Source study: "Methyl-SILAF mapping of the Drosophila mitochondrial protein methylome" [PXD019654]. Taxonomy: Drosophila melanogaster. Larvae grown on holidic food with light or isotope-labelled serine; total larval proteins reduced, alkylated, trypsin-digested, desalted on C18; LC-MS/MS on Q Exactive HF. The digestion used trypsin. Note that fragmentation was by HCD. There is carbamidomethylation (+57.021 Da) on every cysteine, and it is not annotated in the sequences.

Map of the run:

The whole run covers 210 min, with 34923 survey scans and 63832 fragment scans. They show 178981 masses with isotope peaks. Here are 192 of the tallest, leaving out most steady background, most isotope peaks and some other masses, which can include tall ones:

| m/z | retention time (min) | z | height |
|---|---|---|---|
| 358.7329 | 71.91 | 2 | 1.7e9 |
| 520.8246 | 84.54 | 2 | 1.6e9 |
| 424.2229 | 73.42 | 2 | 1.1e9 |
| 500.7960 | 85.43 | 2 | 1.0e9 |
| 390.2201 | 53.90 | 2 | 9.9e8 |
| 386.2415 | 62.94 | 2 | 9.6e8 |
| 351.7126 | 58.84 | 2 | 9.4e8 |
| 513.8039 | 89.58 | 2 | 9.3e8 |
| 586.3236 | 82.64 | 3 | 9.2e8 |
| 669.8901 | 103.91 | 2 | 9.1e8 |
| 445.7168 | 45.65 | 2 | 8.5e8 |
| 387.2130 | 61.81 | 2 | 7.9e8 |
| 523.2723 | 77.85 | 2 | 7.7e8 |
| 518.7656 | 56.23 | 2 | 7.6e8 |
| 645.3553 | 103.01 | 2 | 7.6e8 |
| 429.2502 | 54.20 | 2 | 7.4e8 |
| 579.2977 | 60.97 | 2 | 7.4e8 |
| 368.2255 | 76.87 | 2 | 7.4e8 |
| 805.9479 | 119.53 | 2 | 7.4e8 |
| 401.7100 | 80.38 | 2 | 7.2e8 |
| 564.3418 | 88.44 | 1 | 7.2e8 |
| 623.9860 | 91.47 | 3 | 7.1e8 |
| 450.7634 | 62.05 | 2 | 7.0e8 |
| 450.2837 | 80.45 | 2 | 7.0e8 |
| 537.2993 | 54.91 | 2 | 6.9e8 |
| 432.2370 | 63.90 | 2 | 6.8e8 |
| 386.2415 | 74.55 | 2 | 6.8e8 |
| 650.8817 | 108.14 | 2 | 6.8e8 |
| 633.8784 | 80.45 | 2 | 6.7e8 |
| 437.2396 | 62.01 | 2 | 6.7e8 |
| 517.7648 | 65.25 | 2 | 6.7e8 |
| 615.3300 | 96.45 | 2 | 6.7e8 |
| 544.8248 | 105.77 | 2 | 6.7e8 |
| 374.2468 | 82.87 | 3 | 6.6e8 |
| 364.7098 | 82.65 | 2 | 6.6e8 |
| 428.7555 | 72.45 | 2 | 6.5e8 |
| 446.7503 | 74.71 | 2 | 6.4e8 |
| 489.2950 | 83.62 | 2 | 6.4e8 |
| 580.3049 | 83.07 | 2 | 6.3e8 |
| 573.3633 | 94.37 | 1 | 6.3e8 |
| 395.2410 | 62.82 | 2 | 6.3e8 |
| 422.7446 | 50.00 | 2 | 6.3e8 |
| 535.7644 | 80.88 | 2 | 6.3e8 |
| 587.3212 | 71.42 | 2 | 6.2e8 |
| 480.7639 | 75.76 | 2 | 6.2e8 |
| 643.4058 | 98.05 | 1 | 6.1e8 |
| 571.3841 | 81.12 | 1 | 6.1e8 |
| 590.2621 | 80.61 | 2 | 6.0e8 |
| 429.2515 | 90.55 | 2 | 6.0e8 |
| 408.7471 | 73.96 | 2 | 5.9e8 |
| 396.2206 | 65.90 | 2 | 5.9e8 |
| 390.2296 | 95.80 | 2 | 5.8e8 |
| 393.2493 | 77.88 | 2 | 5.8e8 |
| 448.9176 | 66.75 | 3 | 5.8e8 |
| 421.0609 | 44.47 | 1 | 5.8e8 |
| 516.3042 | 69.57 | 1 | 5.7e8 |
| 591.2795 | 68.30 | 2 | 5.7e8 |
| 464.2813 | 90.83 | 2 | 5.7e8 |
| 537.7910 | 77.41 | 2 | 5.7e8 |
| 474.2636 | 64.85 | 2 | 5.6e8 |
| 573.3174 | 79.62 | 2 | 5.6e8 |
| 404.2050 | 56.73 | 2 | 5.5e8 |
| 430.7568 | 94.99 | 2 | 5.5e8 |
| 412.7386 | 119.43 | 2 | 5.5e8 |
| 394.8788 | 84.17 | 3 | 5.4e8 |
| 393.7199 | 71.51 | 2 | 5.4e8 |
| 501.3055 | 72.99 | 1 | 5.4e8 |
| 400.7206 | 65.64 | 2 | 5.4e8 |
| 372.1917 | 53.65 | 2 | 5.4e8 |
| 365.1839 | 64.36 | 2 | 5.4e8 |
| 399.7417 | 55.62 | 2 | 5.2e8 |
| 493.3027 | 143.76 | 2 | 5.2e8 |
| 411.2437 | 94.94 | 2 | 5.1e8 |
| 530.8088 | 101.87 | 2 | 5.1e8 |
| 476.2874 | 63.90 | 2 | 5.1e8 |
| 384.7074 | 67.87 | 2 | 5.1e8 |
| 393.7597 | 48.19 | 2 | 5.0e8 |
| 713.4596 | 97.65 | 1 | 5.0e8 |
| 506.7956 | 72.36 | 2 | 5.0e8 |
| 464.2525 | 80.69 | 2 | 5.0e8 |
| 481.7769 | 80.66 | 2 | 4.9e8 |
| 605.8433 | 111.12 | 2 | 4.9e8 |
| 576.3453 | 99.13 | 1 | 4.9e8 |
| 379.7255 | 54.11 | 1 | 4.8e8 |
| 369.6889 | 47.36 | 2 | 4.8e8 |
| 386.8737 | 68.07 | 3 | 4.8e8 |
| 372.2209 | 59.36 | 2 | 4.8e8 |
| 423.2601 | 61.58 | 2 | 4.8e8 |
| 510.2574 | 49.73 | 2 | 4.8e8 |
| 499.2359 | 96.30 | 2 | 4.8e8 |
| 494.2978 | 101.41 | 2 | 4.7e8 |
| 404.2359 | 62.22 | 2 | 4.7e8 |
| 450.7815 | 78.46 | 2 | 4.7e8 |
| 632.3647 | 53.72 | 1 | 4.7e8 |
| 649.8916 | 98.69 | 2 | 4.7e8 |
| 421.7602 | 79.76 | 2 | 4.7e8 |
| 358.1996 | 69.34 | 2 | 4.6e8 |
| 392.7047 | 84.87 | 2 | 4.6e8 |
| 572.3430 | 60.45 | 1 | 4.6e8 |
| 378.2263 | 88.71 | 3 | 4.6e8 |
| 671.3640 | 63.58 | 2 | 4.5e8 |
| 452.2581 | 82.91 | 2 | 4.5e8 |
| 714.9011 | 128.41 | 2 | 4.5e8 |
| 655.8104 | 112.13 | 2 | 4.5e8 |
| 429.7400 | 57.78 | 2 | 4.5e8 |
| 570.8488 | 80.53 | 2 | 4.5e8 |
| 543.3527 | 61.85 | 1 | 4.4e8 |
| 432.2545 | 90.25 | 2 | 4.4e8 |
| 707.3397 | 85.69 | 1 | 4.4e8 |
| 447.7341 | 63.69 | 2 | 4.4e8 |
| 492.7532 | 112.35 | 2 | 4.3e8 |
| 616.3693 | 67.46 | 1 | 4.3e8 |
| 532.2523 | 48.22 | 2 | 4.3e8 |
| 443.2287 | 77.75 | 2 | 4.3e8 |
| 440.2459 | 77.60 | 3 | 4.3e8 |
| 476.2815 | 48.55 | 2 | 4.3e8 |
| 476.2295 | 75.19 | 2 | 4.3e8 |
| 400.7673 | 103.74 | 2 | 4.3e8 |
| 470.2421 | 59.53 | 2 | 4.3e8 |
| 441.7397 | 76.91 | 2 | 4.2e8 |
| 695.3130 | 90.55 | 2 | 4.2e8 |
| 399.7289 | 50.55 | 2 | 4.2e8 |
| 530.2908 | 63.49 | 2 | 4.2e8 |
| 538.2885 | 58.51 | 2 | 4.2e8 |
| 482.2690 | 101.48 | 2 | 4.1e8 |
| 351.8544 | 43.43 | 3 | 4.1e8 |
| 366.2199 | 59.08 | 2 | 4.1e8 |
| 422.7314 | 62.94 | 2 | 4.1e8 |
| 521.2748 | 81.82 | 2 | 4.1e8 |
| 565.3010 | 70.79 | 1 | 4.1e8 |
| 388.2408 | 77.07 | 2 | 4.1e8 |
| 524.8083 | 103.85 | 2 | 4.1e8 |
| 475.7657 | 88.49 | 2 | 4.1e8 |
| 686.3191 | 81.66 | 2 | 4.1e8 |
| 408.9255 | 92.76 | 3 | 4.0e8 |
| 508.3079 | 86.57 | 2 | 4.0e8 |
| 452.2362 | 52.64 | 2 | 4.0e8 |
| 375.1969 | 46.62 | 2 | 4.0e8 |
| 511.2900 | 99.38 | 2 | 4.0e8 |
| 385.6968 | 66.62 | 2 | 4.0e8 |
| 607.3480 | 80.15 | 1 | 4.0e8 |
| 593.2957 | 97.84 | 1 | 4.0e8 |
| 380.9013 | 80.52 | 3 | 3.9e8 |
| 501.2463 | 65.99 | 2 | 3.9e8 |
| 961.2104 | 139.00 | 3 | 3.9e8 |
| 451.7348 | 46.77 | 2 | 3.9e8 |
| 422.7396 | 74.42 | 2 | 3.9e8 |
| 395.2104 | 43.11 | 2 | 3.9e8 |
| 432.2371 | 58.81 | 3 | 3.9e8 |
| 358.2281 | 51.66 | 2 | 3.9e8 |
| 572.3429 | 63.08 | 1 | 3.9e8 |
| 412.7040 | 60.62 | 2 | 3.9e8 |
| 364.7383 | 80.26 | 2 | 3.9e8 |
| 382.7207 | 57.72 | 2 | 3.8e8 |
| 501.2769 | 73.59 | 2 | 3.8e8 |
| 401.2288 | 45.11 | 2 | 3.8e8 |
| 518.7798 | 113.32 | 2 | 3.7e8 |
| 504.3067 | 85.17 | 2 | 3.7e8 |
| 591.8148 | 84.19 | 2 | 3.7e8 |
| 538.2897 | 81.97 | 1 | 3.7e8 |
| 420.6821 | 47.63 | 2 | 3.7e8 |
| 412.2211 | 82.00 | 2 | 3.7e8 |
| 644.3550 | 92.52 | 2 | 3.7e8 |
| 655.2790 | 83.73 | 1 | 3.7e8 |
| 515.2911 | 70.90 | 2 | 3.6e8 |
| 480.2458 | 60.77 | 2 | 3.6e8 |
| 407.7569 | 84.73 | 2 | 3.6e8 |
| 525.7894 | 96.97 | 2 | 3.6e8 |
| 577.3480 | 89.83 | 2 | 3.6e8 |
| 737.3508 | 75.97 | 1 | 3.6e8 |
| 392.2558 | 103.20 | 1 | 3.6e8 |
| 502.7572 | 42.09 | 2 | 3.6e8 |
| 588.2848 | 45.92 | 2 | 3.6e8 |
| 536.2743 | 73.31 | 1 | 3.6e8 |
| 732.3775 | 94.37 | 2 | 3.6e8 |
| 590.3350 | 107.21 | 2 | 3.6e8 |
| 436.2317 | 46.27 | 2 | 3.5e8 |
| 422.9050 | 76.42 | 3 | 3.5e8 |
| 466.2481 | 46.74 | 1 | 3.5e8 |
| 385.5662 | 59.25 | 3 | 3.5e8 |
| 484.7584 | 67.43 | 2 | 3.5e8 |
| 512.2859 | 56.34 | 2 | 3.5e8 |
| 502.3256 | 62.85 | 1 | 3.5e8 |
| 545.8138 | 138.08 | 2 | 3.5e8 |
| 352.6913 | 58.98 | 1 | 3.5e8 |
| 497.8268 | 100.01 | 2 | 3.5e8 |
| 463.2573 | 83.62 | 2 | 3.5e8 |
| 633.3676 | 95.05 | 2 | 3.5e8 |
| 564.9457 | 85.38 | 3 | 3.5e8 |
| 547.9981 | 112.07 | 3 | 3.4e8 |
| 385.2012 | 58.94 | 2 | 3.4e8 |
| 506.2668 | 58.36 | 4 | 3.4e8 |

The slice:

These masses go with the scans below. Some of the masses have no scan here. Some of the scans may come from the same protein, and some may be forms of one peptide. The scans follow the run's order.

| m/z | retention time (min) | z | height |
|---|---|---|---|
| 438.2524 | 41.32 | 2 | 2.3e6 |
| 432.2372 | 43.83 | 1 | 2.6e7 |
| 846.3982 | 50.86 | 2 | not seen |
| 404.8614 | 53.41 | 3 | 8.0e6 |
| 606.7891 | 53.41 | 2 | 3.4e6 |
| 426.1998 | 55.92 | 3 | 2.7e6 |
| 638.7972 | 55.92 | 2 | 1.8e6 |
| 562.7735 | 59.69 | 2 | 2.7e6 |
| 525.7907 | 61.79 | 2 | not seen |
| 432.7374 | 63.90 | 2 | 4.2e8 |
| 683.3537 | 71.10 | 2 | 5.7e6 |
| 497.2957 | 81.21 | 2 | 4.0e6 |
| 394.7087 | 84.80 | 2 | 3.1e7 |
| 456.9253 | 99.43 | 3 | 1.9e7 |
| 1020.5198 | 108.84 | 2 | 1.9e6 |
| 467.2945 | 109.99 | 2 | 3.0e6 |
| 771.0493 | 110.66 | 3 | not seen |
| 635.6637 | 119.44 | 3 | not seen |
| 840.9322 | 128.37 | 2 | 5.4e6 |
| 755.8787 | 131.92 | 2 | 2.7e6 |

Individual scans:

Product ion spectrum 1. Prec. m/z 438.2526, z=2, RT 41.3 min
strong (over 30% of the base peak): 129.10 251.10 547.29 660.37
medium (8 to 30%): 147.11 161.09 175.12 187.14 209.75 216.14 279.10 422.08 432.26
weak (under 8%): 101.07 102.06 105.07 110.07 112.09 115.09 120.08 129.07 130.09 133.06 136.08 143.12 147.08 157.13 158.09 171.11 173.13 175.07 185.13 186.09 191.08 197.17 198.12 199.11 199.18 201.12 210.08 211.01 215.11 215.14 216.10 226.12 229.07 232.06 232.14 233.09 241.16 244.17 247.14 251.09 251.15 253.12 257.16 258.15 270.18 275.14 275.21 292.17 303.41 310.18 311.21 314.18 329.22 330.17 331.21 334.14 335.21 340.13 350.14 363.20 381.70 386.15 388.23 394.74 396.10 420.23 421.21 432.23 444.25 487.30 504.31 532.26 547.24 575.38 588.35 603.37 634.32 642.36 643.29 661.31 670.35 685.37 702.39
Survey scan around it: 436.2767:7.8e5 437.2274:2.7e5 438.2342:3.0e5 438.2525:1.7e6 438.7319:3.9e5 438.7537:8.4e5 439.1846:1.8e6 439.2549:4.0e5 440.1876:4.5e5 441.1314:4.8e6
Assignments: 175.12 -> y1 +R; 232.14 -> y2 +G; 331.21 -> y3 +V; 432.26 -> y4 +T; 547.29 -> y5 +D; 660.37 -> y6 +I; 394.74 -> y7^2+ +K; 216.14 -> b2 +SK; 329.22 -> b3 +I; 444.25 -> b4 +D; 158.09 -> y1-17; 215.11 -> y2-17; 314.18 -> y3-17; 642.36 -> y6-18; 198.12 -> b2-18; 199.11 -> b2-17; 311.21 -> b3-18; 258.15 -> int TVG; 330.17 -> int IDT; 112.09 -> immonium R-17
Sequence: SKIDTVGR
Match confidence: 99%
Probably co-isolated: SSNTVNVR, 2+, precursor 438.73. Ions: 175.07 -> b2; 388.23 -> y3; 487.30 -> y4; 588.35 -> y5; 702.39 -> y6

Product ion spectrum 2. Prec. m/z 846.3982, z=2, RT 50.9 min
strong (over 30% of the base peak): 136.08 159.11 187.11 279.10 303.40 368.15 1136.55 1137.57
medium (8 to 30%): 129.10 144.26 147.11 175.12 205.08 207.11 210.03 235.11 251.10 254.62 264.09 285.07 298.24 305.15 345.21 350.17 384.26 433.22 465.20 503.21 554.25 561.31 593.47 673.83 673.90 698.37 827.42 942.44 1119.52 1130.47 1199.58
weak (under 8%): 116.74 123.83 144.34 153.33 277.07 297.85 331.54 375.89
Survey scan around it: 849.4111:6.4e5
Assignments: 175.12 -> y1 +R; 433.22 -> y4 +NGS; 561.31 -> y5 +K; 698.37 -> y6 +H; 827.42 -> y7 +E; 942.44 -> y8 +D; 1199.58 -> y11 +GSL; 235.11 -> b2 +SF; 1130.47 -> b10; 207.11 -> a2
Sequence: SFEQGSLDEHKNGSR isolated at M+1
Match confidence: 99%

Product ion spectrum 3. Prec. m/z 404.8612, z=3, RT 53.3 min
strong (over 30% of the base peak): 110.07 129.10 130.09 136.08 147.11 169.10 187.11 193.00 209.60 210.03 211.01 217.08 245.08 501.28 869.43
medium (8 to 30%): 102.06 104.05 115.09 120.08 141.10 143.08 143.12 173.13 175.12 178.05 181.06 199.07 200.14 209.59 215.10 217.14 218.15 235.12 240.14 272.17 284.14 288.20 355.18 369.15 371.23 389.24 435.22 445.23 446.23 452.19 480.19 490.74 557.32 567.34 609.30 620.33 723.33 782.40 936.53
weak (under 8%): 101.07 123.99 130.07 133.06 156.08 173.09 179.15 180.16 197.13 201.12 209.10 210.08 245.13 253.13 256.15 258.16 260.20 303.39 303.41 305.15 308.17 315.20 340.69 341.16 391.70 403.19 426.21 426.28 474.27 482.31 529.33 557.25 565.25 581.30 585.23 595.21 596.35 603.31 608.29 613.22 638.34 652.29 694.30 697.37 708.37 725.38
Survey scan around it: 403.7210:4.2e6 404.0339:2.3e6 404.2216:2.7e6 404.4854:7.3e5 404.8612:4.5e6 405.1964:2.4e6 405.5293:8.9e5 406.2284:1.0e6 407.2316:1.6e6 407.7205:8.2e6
Assignments: 147.11 -> y1 +K; 218.15 -> y2 +A; 501.28 -> y4 +PW; 638.34 -> y5 +H; 725.38 -> y6 +S; 782.40 -> y7 +G; 391.70 -> y7^2+; 869.43 -> y8 +S; 435.22 -> y8^2+; 557.25 -> y10^2+ +DE; 215.10 -> b2 +VD; 129.10 -> y1-18; 130.09 -> y1-17; 200.14 -> y2-18; 201.12 -> y2-17; 426.21 -> y8-18^2+; 490.74 -> y9-18^2+; 187.11 -> a2; 355.18 -> int PWA; 369.15 -> int SGSH; 102.06 -> immonium E; 110.07 -> immonium H
Sequence: VDESGSHPWAK
Match confidence: 99%

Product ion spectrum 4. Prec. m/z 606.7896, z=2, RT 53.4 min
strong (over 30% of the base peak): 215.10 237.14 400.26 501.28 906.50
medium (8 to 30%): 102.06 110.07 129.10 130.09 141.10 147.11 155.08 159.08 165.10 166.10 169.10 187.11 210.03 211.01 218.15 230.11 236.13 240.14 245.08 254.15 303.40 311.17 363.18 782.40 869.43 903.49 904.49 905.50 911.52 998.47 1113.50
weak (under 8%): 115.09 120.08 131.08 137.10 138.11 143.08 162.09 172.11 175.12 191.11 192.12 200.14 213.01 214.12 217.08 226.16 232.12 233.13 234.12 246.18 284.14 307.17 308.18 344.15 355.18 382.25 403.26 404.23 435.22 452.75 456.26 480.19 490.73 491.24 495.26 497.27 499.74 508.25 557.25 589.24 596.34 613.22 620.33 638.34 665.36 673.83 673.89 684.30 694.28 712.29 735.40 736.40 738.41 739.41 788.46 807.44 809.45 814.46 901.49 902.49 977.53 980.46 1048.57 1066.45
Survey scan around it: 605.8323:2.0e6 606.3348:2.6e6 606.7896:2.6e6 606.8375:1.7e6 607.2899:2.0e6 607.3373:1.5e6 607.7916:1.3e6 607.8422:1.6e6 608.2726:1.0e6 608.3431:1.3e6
Same neutral mass as scan 3, in a different charge state and at about the same time. Recurring here: scan 3's y1, y2, y4, y5, y7, y8, y8^2+ and y10^2+.
Assignments: 147.11 -> y1 +K; 218.15 -> y2 +A; 404.23 -> y3 +W; 501.28 -> y4 +P; 638.34 -> y5 +H; 782.40 -> y7 +GS; 869.43 -> y8 +S; 435.22 -> y8^2+; 998.47 -> y9 +E; 499.74 -> y9^2+; 1113.50 -> y10 +D; 557.25 -> y10^2+; 215.10 -> b2 +VD; 344.15 -> b3 +E; 712.29 -> b7; 1066.45 -> b10 +PWA; 129.10 -> y1-18; 130.09 -> y1-17; 200.14 -> y2-18; 980.46 -> y9-18; 490.73 -> y9-18^2+; 694.28 -> b7-18; 187.11 -> a2; 684.30 -> a7; 355.18 -> int PWA; 102.06 -> immonium E; 110.07 -> immonium H
Sequence: VDESGSHPWAK
Match confidence: 99%

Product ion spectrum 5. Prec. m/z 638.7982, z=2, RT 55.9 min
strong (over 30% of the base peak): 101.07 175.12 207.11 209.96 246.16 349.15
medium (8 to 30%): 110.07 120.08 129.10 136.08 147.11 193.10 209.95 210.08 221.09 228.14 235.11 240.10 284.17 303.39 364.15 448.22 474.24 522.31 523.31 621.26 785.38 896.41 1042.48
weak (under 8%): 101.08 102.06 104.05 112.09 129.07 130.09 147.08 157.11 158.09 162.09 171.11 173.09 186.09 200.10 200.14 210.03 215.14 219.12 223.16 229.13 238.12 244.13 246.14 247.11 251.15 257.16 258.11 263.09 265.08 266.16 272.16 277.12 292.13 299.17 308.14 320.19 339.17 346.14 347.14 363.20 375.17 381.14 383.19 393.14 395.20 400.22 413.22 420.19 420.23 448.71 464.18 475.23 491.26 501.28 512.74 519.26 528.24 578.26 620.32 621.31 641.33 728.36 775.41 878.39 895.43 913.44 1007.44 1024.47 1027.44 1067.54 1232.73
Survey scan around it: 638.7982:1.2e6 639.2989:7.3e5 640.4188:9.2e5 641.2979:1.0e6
Assignments: 147.11 -> y1 +K; 284.17 -> y2 +H; 413.22 -> y3 +E; 528.24 -> y4 +D; 641.33 -> y5 +L; 728.36 -> y6 +S; 785.38 -> y7 +G; 913.44 -> y8 +Q; 1042.48 -> y9 +E; 235.11 -> b2 +SF; 364.15 -> b3 +E; 129.10 -> y1-18; 130.09 -> y1-17; 266.16 -> y2-18; 395.20 -> y3-18; 895.43 -> y8-18; 896.41 -> y8-17; 448.22 -> y8-18^2+; 448.71 -> y8-17^2+; 1024.47 -> y9-18; 512.74 -> y9-18^2+; 346.14 -> b3-18; 207.11 -> a2; 101.07 -> immonium Q; 102.06 -> immonium E; 110.07 -> immonium H; 120.08 -> immonium F
Sequence: SFEQGSLDEHK
Match confidence: 99%

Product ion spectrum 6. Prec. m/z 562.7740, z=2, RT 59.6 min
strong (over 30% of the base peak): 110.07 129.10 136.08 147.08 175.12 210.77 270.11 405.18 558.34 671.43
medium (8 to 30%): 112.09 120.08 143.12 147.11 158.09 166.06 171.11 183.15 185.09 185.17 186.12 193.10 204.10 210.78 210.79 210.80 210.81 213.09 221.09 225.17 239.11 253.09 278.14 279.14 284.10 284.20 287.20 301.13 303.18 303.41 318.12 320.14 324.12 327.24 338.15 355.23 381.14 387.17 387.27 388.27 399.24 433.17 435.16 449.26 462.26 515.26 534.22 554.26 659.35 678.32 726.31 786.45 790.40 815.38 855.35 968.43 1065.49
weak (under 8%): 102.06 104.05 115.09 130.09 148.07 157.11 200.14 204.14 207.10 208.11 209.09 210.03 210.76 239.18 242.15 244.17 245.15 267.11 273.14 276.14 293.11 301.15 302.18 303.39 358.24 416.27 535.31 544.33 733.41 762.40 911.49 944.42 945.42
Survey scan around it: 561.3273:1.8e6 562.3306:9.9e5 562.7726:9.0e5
Assignments: 175.12 -> y1 +R; 726.31 -> y5; 855.35 -> y6 +E; 968.43 -> y7 +I; 399.24 -> b3 +RIE; 659.35 -> b5 +PY; 790.40 -> b6 +M; 157.11 -> y1-18; 158.09 -> y1-17; 318.12 -> y2-17; 762.40 -> a6; 554.26 -> parent-17^2+; 102.06 -> immonium E; 104.05 -> immonium M; 112.09 -> immonium R-17; 136.08 -> immonium Y
Sequence: RIEPYMCR
Match confidence: 99%

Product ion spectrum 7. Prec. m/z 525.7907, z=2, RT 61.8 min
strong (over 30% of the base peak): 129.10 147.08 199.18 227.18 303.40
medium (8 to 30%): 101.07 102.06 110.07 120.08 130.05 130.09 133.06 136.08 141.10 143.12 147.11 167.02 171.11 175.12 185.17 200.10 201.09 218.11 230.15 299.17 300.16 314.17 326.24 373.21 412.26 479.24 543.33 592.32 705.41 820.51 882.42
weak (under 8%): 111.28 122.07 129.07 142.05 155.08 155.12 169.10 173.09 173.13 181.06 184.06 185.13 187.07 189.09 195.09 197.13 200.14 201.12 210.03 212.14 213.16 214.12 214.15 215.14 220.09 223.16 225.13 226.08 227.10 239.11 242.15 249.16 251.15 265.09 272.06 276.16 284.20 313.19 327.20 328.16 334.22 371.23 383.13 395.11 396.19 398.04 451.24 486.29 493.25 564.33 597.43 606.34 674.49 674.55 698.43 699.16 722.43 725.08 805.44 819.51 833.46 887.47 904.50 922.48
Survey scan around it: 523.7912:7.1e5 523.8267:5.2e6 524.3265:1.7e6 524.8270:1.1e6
Assignments: 147.08 -> y1 +Q; 218.11 -> y2 +A; 214.12 -> b2 +VN; 479.24 -> b4 +QH; 592.32 -> b5 +L; 705.41 -> b6 +L; 833.46 -> b7 +Q; 904.50 -> b8 +A; 129.07 -> y1-18; 130.05 -> y1-17; 200.10 -> y2-18; 201.09 -> y2-17; 328.16 -> y3-18; 887.47 -> b8-17; 451.24 -> a4; 564.33 -> a5; 101.07 -> immonium Q; 110.07 -> immonium H
Sequence: VNQHLLQAQ
Match confidence: 99%

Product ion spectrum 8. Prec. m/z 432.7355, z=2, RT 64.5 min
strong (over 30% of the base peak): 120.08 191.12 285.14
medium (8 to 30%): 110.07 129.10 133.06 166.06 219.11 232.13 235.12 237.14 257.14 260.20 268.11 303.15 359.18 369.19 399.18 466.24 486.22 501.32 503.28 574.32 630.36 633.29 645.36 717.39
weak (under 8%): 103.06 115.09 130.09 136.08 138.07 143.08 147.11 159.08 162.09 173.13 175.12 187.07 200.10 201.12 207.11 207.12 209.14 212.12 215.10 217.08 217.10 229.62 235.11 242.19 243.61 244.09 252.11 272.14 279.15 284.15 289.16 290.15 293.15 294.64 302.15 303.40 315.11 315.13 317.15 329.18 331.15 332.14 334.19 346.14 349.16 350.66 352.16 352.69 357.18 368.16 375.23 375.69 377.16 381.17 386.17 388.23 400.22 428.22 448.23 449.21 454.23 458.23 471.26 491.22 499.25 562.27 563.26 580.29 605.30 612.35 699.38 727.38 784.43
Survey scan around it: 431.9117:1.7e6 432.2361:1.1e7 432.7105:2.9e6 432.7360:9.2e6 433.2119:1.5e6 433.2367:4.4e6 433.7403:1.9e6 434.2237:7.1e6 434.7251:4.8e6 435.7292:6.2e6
Assignments: 175.12 -> y1 +R; 289.16 -> y2 +N; 388.23 -> y3 +V; 501.32 -> y4 +L; 630.36 -> y5 +E; 717.39 -> y6 +S; 235.11 -> b2 +FS; 272.14 -> y2-17; 612.35 -> y5-18; 699.38 -> y6-18; 217.10 -> b2-18; 346.14 -> b3-18; 207.11 -> a2; 120.08 -> immonium F
Sequence: FSELVNR
Match confidence: 99%

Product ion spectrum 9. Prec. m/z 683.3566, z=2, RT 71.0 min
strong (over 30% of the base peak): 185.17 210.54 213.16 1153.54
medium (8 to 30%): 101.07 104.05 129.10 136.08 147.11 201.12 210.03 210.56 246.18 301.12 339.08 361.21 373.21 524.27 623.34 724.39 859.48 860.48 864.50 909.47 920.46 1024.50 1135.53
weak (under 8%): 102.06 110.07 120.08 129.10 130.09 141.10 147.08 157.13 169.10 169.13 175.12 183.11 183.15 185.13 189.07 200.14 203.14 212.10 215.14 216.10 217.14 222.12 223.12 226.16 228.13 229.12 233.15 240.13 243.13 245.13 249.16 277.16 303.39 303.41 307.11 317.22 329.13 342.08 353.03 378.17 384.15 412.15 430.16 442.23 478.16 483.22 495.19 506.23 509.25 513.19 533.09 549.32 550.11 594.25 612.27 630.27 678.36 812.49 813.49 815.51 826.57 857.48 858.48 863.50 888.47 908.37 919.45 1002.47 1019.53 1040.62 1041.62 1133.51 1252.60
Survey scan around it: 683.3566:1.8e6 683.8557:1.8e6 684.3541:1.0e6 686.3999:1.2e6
Assignments: 147.11 -> y1 +K; 246.18 -> y2 +V; 361.21 -> y3 +D; 524.27 -> y4 +Y; 623.34 -> y5 +V; 724.39 -> y6 +T; 909.47 -> y8 +GQ; 1024.50 -> y9 +N(+0.98); 1153.54 -> y10 +E; 1252.60 -> y11 +V; 213.16 -> b2 +IV; 129.10 -> y1-18; 130.09 -> y1-17; 1135.53 -> y10-18; 185.17 -> a2; 183.11 -> int TV-18; 201.12 -> int TV; 229.12 -> int VE; 301.12 -> int N(+0.98)GQ; 378.17 -> int VYD; 430.16 -> int EN(+0.98)GQ; 101.07 -> immonium Q; 102.06 -> immonium E; 136.08 -> immonium Y
Sequence: IVEN(+0.98)GQTVYDVK
Match confidence: 90%

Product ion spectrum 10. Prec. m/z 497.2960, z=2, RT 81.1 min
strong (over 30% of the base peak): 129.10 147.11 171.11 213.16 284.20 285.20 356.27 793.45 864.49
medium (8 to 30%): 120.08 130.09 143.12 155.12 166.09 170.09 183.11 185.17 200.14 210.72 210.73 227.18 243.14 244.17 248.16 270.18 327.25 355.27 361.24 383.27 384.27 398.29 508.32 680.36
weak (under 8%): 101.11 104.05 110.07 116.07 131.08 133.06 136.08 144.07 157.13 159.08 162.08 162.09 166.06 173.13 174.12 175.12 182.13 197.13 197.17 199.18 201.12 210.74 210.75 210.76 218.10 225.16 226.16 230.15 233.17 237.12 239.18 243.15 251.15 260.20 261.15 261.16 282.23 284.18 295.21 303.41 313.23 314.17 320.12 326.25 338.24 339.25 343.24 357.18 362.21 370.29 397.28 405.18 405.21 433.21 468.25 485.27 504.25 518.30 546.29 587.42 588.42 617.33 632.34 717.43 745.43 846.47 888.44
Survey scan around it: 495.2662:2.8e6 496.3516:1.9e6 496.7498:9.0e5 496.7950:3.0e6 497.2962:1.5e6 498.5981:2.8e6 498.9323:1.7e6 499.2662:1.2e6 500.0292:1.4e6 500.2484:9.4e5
Assignments: 147.11 -> y1 +K; 248.16 -> y2 +T; 361.24 -> y3 +L; 508.32 -> y4 +F; 680.36 -> y6 +GD; 793.45 -> y7 +L; 864.49 -> y8 +A; 200.14 -> b2 +KA; 313.23 -> b3 +L; 485.27 -> b5 +GD; 243.14 -> b5^2+; 632.34 -> b6 +F; 745.43 -> b7 +L; 846.47 -> b8 +T; 129.10 -> y1-18; 130.09 -> y1-17; 230.15 -> y2-18; 343.24 -> y3-18; 182.13 -> b2-18; 183.11 -> b2-17; 295.21 -> b3-18; 468.25 -> b5-17; 101.11 -> a1; 717.43 -> a7; 320.12 -> int GDF; 357.18 -> int ALGD; 362.21 -> int FLT; 433.21 -> int LGDF; 120.08 -> immonium F
Sequence: KALGDFLTK isolated at M+1
Match confidence: 99%

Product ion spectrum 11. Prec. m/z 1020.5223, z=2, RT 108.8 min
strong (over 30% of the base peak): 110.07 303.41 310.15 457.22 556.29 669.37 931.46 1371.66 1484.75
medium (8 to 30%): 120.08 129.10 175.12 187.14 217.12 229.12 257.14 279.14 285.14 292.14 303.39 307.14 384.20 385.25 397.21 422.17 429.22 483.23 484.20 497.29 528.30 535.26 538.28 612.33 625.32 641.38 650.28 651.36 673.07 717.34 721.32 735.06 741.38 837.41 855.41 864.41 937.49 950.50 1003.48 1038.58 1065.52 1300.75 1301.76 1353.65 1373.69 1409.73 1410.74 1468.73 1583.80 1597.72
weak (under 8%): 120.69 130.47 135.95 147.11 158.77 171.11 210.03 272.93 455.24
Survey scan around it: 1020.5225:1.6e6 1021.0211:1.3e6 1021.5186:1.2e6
Assignments: 147.11 -> y1 +K; 307.14 -> y2 +C; 422.17 -> y3 +D; 535.26 -> y4 +L; 650.28 -> y5 +D; 721.32 -> y6 +A; 931.46 -> y8 +PI; 1371.66 -> y12; 1484.75 -> y13 +L; 1583.80 -> y14 +V; 310.15 -> b3 +TAH; 457.22 -> b4 +F; 556.29 -> b5 +V; 669.37 -> b6 +L; 129.10 -> y1-18; 1353.65 -> y12-18; 292.14 -> b3-18; 538.28 -> b5-18; 651.36 -> b6-18; 429.22 -> a4; 528.30 -> a5; 641.38 -> a6; 229.12 -> int DL; 257.14 -> int HF-28; 285.14 -> int HF; 384.20 -> int HFV; 397.21 -> int PIAD; 497.29 -> int HFVL; 625.32 -> int PIADLD; 110.07 -> immonium H; 120.08 -> immonium F
Sequence: TAHFVLPNTQPIADLDCK
Match confidence: 99%

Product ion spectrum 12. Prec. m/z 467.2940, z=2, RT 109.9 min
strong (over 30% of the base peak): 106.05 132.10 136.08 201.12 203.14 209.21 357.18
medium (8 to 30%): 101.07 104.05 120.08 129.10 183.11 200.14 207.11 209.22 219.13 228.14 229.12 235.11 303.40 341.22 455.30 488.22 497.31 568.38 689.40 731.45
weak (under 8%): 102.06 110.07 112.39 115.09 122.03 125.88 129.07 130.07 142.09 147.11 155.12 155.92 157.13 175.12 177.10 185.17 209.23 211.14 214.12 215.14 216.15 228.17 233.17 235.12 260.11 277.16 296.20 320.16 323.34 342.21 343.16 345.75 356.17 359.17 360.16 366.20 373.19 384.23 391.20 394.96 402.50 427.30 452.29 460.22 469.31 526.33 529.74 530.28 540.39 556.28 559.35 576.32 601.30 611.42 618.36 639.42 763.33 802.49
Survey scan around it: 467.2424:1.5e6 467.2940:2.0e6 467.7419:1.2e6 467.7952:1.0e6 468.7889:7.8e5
Assignments: 132.10 -> y1 +L; 203.14 -> y2 +A; 366.20 -> y3 +Y; 228.17 -> b2 +VK; 342.21 -> b3 +N; 455.30 -> b4 +L; 568.38 -> b5 +I; 731.45 -> b6 +Y; 802.49 -> b7 +A; 211.14 -> b2-17; 427.30 -> a4; 540.39 -> a5; 341.22 -> int NLI; 469.31 -> int KNLI; 136.08 -> immonium Y
Sequence: VKNLIYAL
Match confidence: 98%

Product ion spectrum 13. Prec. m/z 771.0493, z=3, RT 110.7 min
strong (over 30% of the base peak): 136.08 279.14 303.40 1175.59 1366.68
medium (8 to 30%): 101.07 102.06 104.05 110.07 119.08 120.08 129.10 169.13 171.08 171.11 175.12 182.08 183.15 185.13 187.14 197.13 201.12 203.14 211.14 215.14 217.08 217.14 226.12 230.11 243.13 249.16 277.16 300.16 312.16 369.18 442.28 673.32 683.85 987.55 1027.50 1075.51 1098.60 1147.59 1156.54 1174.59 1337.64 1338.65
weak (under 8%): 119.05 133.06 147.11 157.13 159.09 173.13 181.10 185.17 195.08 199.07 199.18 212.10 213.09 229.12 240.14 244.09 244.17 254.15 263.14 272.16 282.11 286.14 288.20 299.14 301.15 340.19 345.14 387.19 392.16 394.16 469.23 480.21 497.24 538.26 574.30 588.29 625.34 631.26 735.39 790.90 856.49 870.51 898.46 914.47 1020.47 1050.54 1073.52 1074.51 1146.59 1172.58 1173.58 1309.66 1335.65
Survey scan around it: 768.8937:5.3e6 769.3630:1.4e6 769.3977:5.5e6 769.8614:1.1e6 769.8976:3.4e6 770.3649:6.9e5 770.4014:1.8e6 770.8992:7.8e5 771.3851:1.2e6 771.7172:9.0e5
Assignments: 175.12 -> y1 +R; 735.39 -> y6; 898.46 -> y7 +Y; 1027.50 -> y8 +E; 1156.54 -> y9 +E; 1366.68 -> y11 +PL; 683.85 -> y11^2+; 790.90 -> y13^2+ +TL; 217.08 -> b2 +ES; 199.07 -> b2-18; 102.06 -> a1; 254.15 -> int GIT-18; 272.16 -> int GIT; 286.14 -> int DGI; 340.19 -> int PLE; 345.14 -> int TQD; 387.19 -> int DGIT; 469.23 -> int PLEE; 101.07 -> immonium Q; 120.08 -> immonium F; 136.08 -> immonium Y
Sequence: ESTQDGITLPLEEYNGNKFR
Match confidence: 90%

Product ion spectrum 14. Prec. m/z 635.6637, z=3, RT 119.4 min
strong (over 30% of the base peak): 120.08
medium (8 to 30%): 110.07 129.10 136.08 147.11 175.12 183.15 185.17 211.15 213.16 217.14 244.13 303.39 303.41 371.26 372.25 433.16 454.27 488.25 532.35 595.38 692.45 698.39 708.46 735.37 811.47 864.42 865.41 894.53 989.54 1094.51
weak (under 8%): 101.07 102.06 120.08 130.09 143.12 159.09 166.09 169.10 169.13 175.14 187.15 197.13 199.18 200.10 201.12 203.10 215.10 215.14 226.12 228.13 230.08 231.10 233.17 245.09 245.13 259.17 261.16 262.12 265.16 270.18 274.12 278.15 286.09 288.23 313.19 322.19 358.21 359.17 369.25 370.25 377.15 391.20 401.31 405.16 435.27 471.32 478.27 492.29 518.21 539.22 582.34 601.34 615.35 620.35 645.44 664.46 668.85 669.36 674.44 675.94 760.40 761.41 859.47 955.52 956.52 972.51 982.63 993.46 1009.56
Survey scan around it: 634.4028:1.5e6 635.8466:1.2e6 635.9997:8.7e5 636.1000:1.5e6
Assignments: 147.11 -> y1 +K; 278.15 -> y2 +M; 492.29 -> y4 +TL; 620.35 -> y5 +Q; 735.37 -> y6 +D; 864.42 -> y7 +E; 993.46 -> y8 +E; 1094.51 -> y9 +T; 244.13 -> b2 +KD; 454.27 -> b4 +PI; 698.39 -> b6 +PF; 811.47 -> b7 +L; 129.10 -> y1-18; 130.09 -> y1-17; 226.12 -> b2-18; 313.19 -> a3; 358.21 -> int IPF; 101.07 -> immonium Q; 102.06 -> immonium E; 120.08 -> immonium F
Sequence: KDPIPFLTEEDQTLMK
Match confidence: 99%

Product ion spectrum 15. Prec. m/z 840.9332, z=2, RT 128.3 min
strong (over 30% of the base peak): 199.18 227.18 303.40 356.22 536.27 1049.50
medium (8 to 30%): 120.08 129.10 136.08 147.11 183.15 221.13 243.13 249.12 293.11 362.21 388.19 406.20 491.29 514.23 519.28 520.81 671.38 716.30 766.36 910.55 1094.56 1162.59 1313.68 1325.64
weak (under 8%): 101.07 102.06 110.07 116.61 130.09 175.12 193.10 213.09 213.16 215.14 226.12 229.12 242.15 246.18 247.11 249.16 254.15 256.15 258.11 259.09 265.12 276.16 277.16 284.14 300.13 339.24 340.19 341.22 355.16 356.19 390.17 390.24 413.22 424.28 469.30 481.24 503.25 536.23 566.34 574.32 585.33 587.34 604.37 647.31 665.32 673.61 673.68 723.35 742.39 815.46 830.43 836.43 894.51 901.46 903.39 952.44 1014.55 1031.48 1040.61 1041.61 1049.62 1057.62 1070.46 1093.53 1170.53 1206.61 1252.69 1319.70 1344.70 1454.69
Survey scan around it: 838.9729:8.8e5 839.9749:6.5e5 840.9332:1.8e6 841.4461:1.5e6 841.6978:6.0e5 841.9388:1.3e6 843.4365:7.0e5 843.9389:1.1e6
Assignments: 147.11 -> y1 +K; 276.16 -> y2 +E; 536.27 -> y4 +PY; 665.32 -> y5 +E; 766.36 -> y6 +T; 952.44 -> y7 +W; 1049.50 -> y8 +P; 1162.59 -> y9 +L; 1325.64 -> y10 +Y; 1454.69 -> y11 +E; 227.18 -> b2 +LI; 356.22 -> b3 +E; 519.28 -> b4 +Y; 129.10 -> y1-18; 130.09 -> y1-17; 647.31 -> y5-18; 1031.48 -> y8-18; 199.18 -> a2; 491.29 -> a4; 215.14 -> int IE-28; 243.13 -> int IE; 249.16 -> int YL-28; 256.15 -> int PW-28; 265.12 -> int EY-28; 277.16 -> int YL; 284.14 -> int PW; 293.11 -> int EY; 388.19 -> int IEY-18; 390.17 -> int EPY; 406.20 -> int IEY; 503.25 -> int EYLP; 514.23 -> int PWTE; 102.06 -> immonium E; 136.08 -> immonium Y
Sequence: LIEYLPWTEPYEK
Match confidence: 99%

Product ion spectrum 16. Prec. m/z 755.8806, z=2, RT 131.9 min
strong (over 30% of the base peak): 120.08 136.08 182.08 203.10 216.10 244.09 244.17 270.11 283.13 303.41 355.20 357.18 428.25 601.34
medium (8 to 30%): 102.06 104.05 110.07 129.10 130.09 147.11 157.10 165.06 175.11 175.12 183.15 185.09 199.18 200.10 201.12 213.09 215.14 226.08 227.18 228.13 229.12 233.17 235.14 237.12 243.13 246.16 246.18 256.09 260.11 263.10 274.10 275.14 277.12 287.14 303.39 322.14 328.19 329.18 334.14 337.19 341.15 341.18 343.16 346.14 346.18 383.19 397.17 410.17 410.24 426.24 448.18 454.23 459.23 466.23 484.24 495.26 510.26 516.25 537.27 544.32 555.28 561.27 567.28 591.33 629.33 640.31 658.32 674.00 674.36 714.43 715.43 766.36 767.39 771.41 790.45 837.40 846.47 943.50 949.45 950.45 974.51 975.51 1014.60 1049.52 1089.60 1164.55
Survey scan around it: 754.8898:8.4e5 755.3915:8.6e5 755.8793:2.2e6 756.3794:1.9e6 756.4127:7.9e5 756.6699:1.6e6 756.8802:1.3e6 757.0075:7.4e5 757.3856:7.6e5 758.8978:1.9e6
Assignments: 182.08 -> y1 +Y; 283.13 -> y2 +T; 766.36 -> y7; 837.40 -> y8 +A; 244.09 -> b2 +NE; 357.18 -> b3 +I; 674.36 -> b6 +LGF; 226.08 -> b2-18; 510.26 -> b5-17; 216.10 -> a2; 329.18 -> a3; 270.11 -> int PDG; 341.15 -> int APDG; 383.19 -> int PDGI; 484.24 -> int PDGIT; 102.06 -> immonium E; 120.08 -> immonium F; 136.08 -> immonium Y
Sequence: NEILGFAPDGITTY
Match confidence: 70%

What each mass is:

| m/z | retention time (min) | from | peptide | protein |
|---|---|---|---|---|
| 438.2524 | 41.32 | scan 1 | SKIDTVGR | DppIII |
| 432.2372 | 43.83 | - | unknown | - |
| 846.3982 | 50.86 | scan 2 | SFEQGSLDEHKNGSR isolated at M+1 | DppIII |
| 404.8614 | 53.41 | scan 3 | VDESGSHPWAK | DppIII |
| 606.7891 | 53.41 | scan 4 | VDESGSHPWAK | DppIII |
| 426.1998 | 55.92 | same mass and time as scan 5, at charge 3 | SFEQGSLDEHK | DppIII |
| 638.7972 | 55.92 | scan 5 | SFEQGSLDEHK | DppIII |
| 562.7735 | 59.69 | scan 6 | RIEPYMCR | DppIII |
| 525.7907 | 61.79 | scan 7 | VNQHLLQAQ | DppIII |
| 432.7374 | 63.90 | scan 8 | FSELVNR | DppIII |
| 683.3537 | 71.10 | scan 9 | IVEN(+0.98)GQTVYDVK | DppIII |
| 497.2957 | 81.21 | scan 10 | KALGDFLTK isolated at M+1 | DppIII |
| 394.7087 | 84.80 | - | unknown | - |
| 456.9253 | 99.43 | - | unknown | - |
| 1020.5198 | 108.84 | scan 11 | TAHFVLPNTQPIADLDCK | DppIII |
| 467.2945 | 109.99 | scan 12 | VKNLIYAL | DppIII |
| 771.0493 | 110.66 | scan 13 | ESTQDGITLPLEEYNGNKFR | DppIII |
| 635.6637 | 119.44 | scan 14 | KDPIPFLTEEDQTLMK | DppIII |
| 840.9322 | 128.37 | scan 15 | LIEYLPWTEPYEK | DppIII |
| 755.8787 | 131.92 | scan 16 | NEILGFAPDGITTY (uncertain) | DppIII, if the peptide is right |

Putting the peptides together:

- Scans 1, 2, 3, 4, 5, 6, 7, 8, 9, 10, 11, 12, 13, 14 and 15: 14 peptides of Dipeptidyl peptidase 3 (DppIII, Q9VHR8). These scans cover residues 68-85, 211-218, 256-263, 267-278, 284-303, 316-324, 342-356, 401-407, 411-423, 477-492, 663-679 and 702-712 of its 786 residues. Scan 16 may belong here too.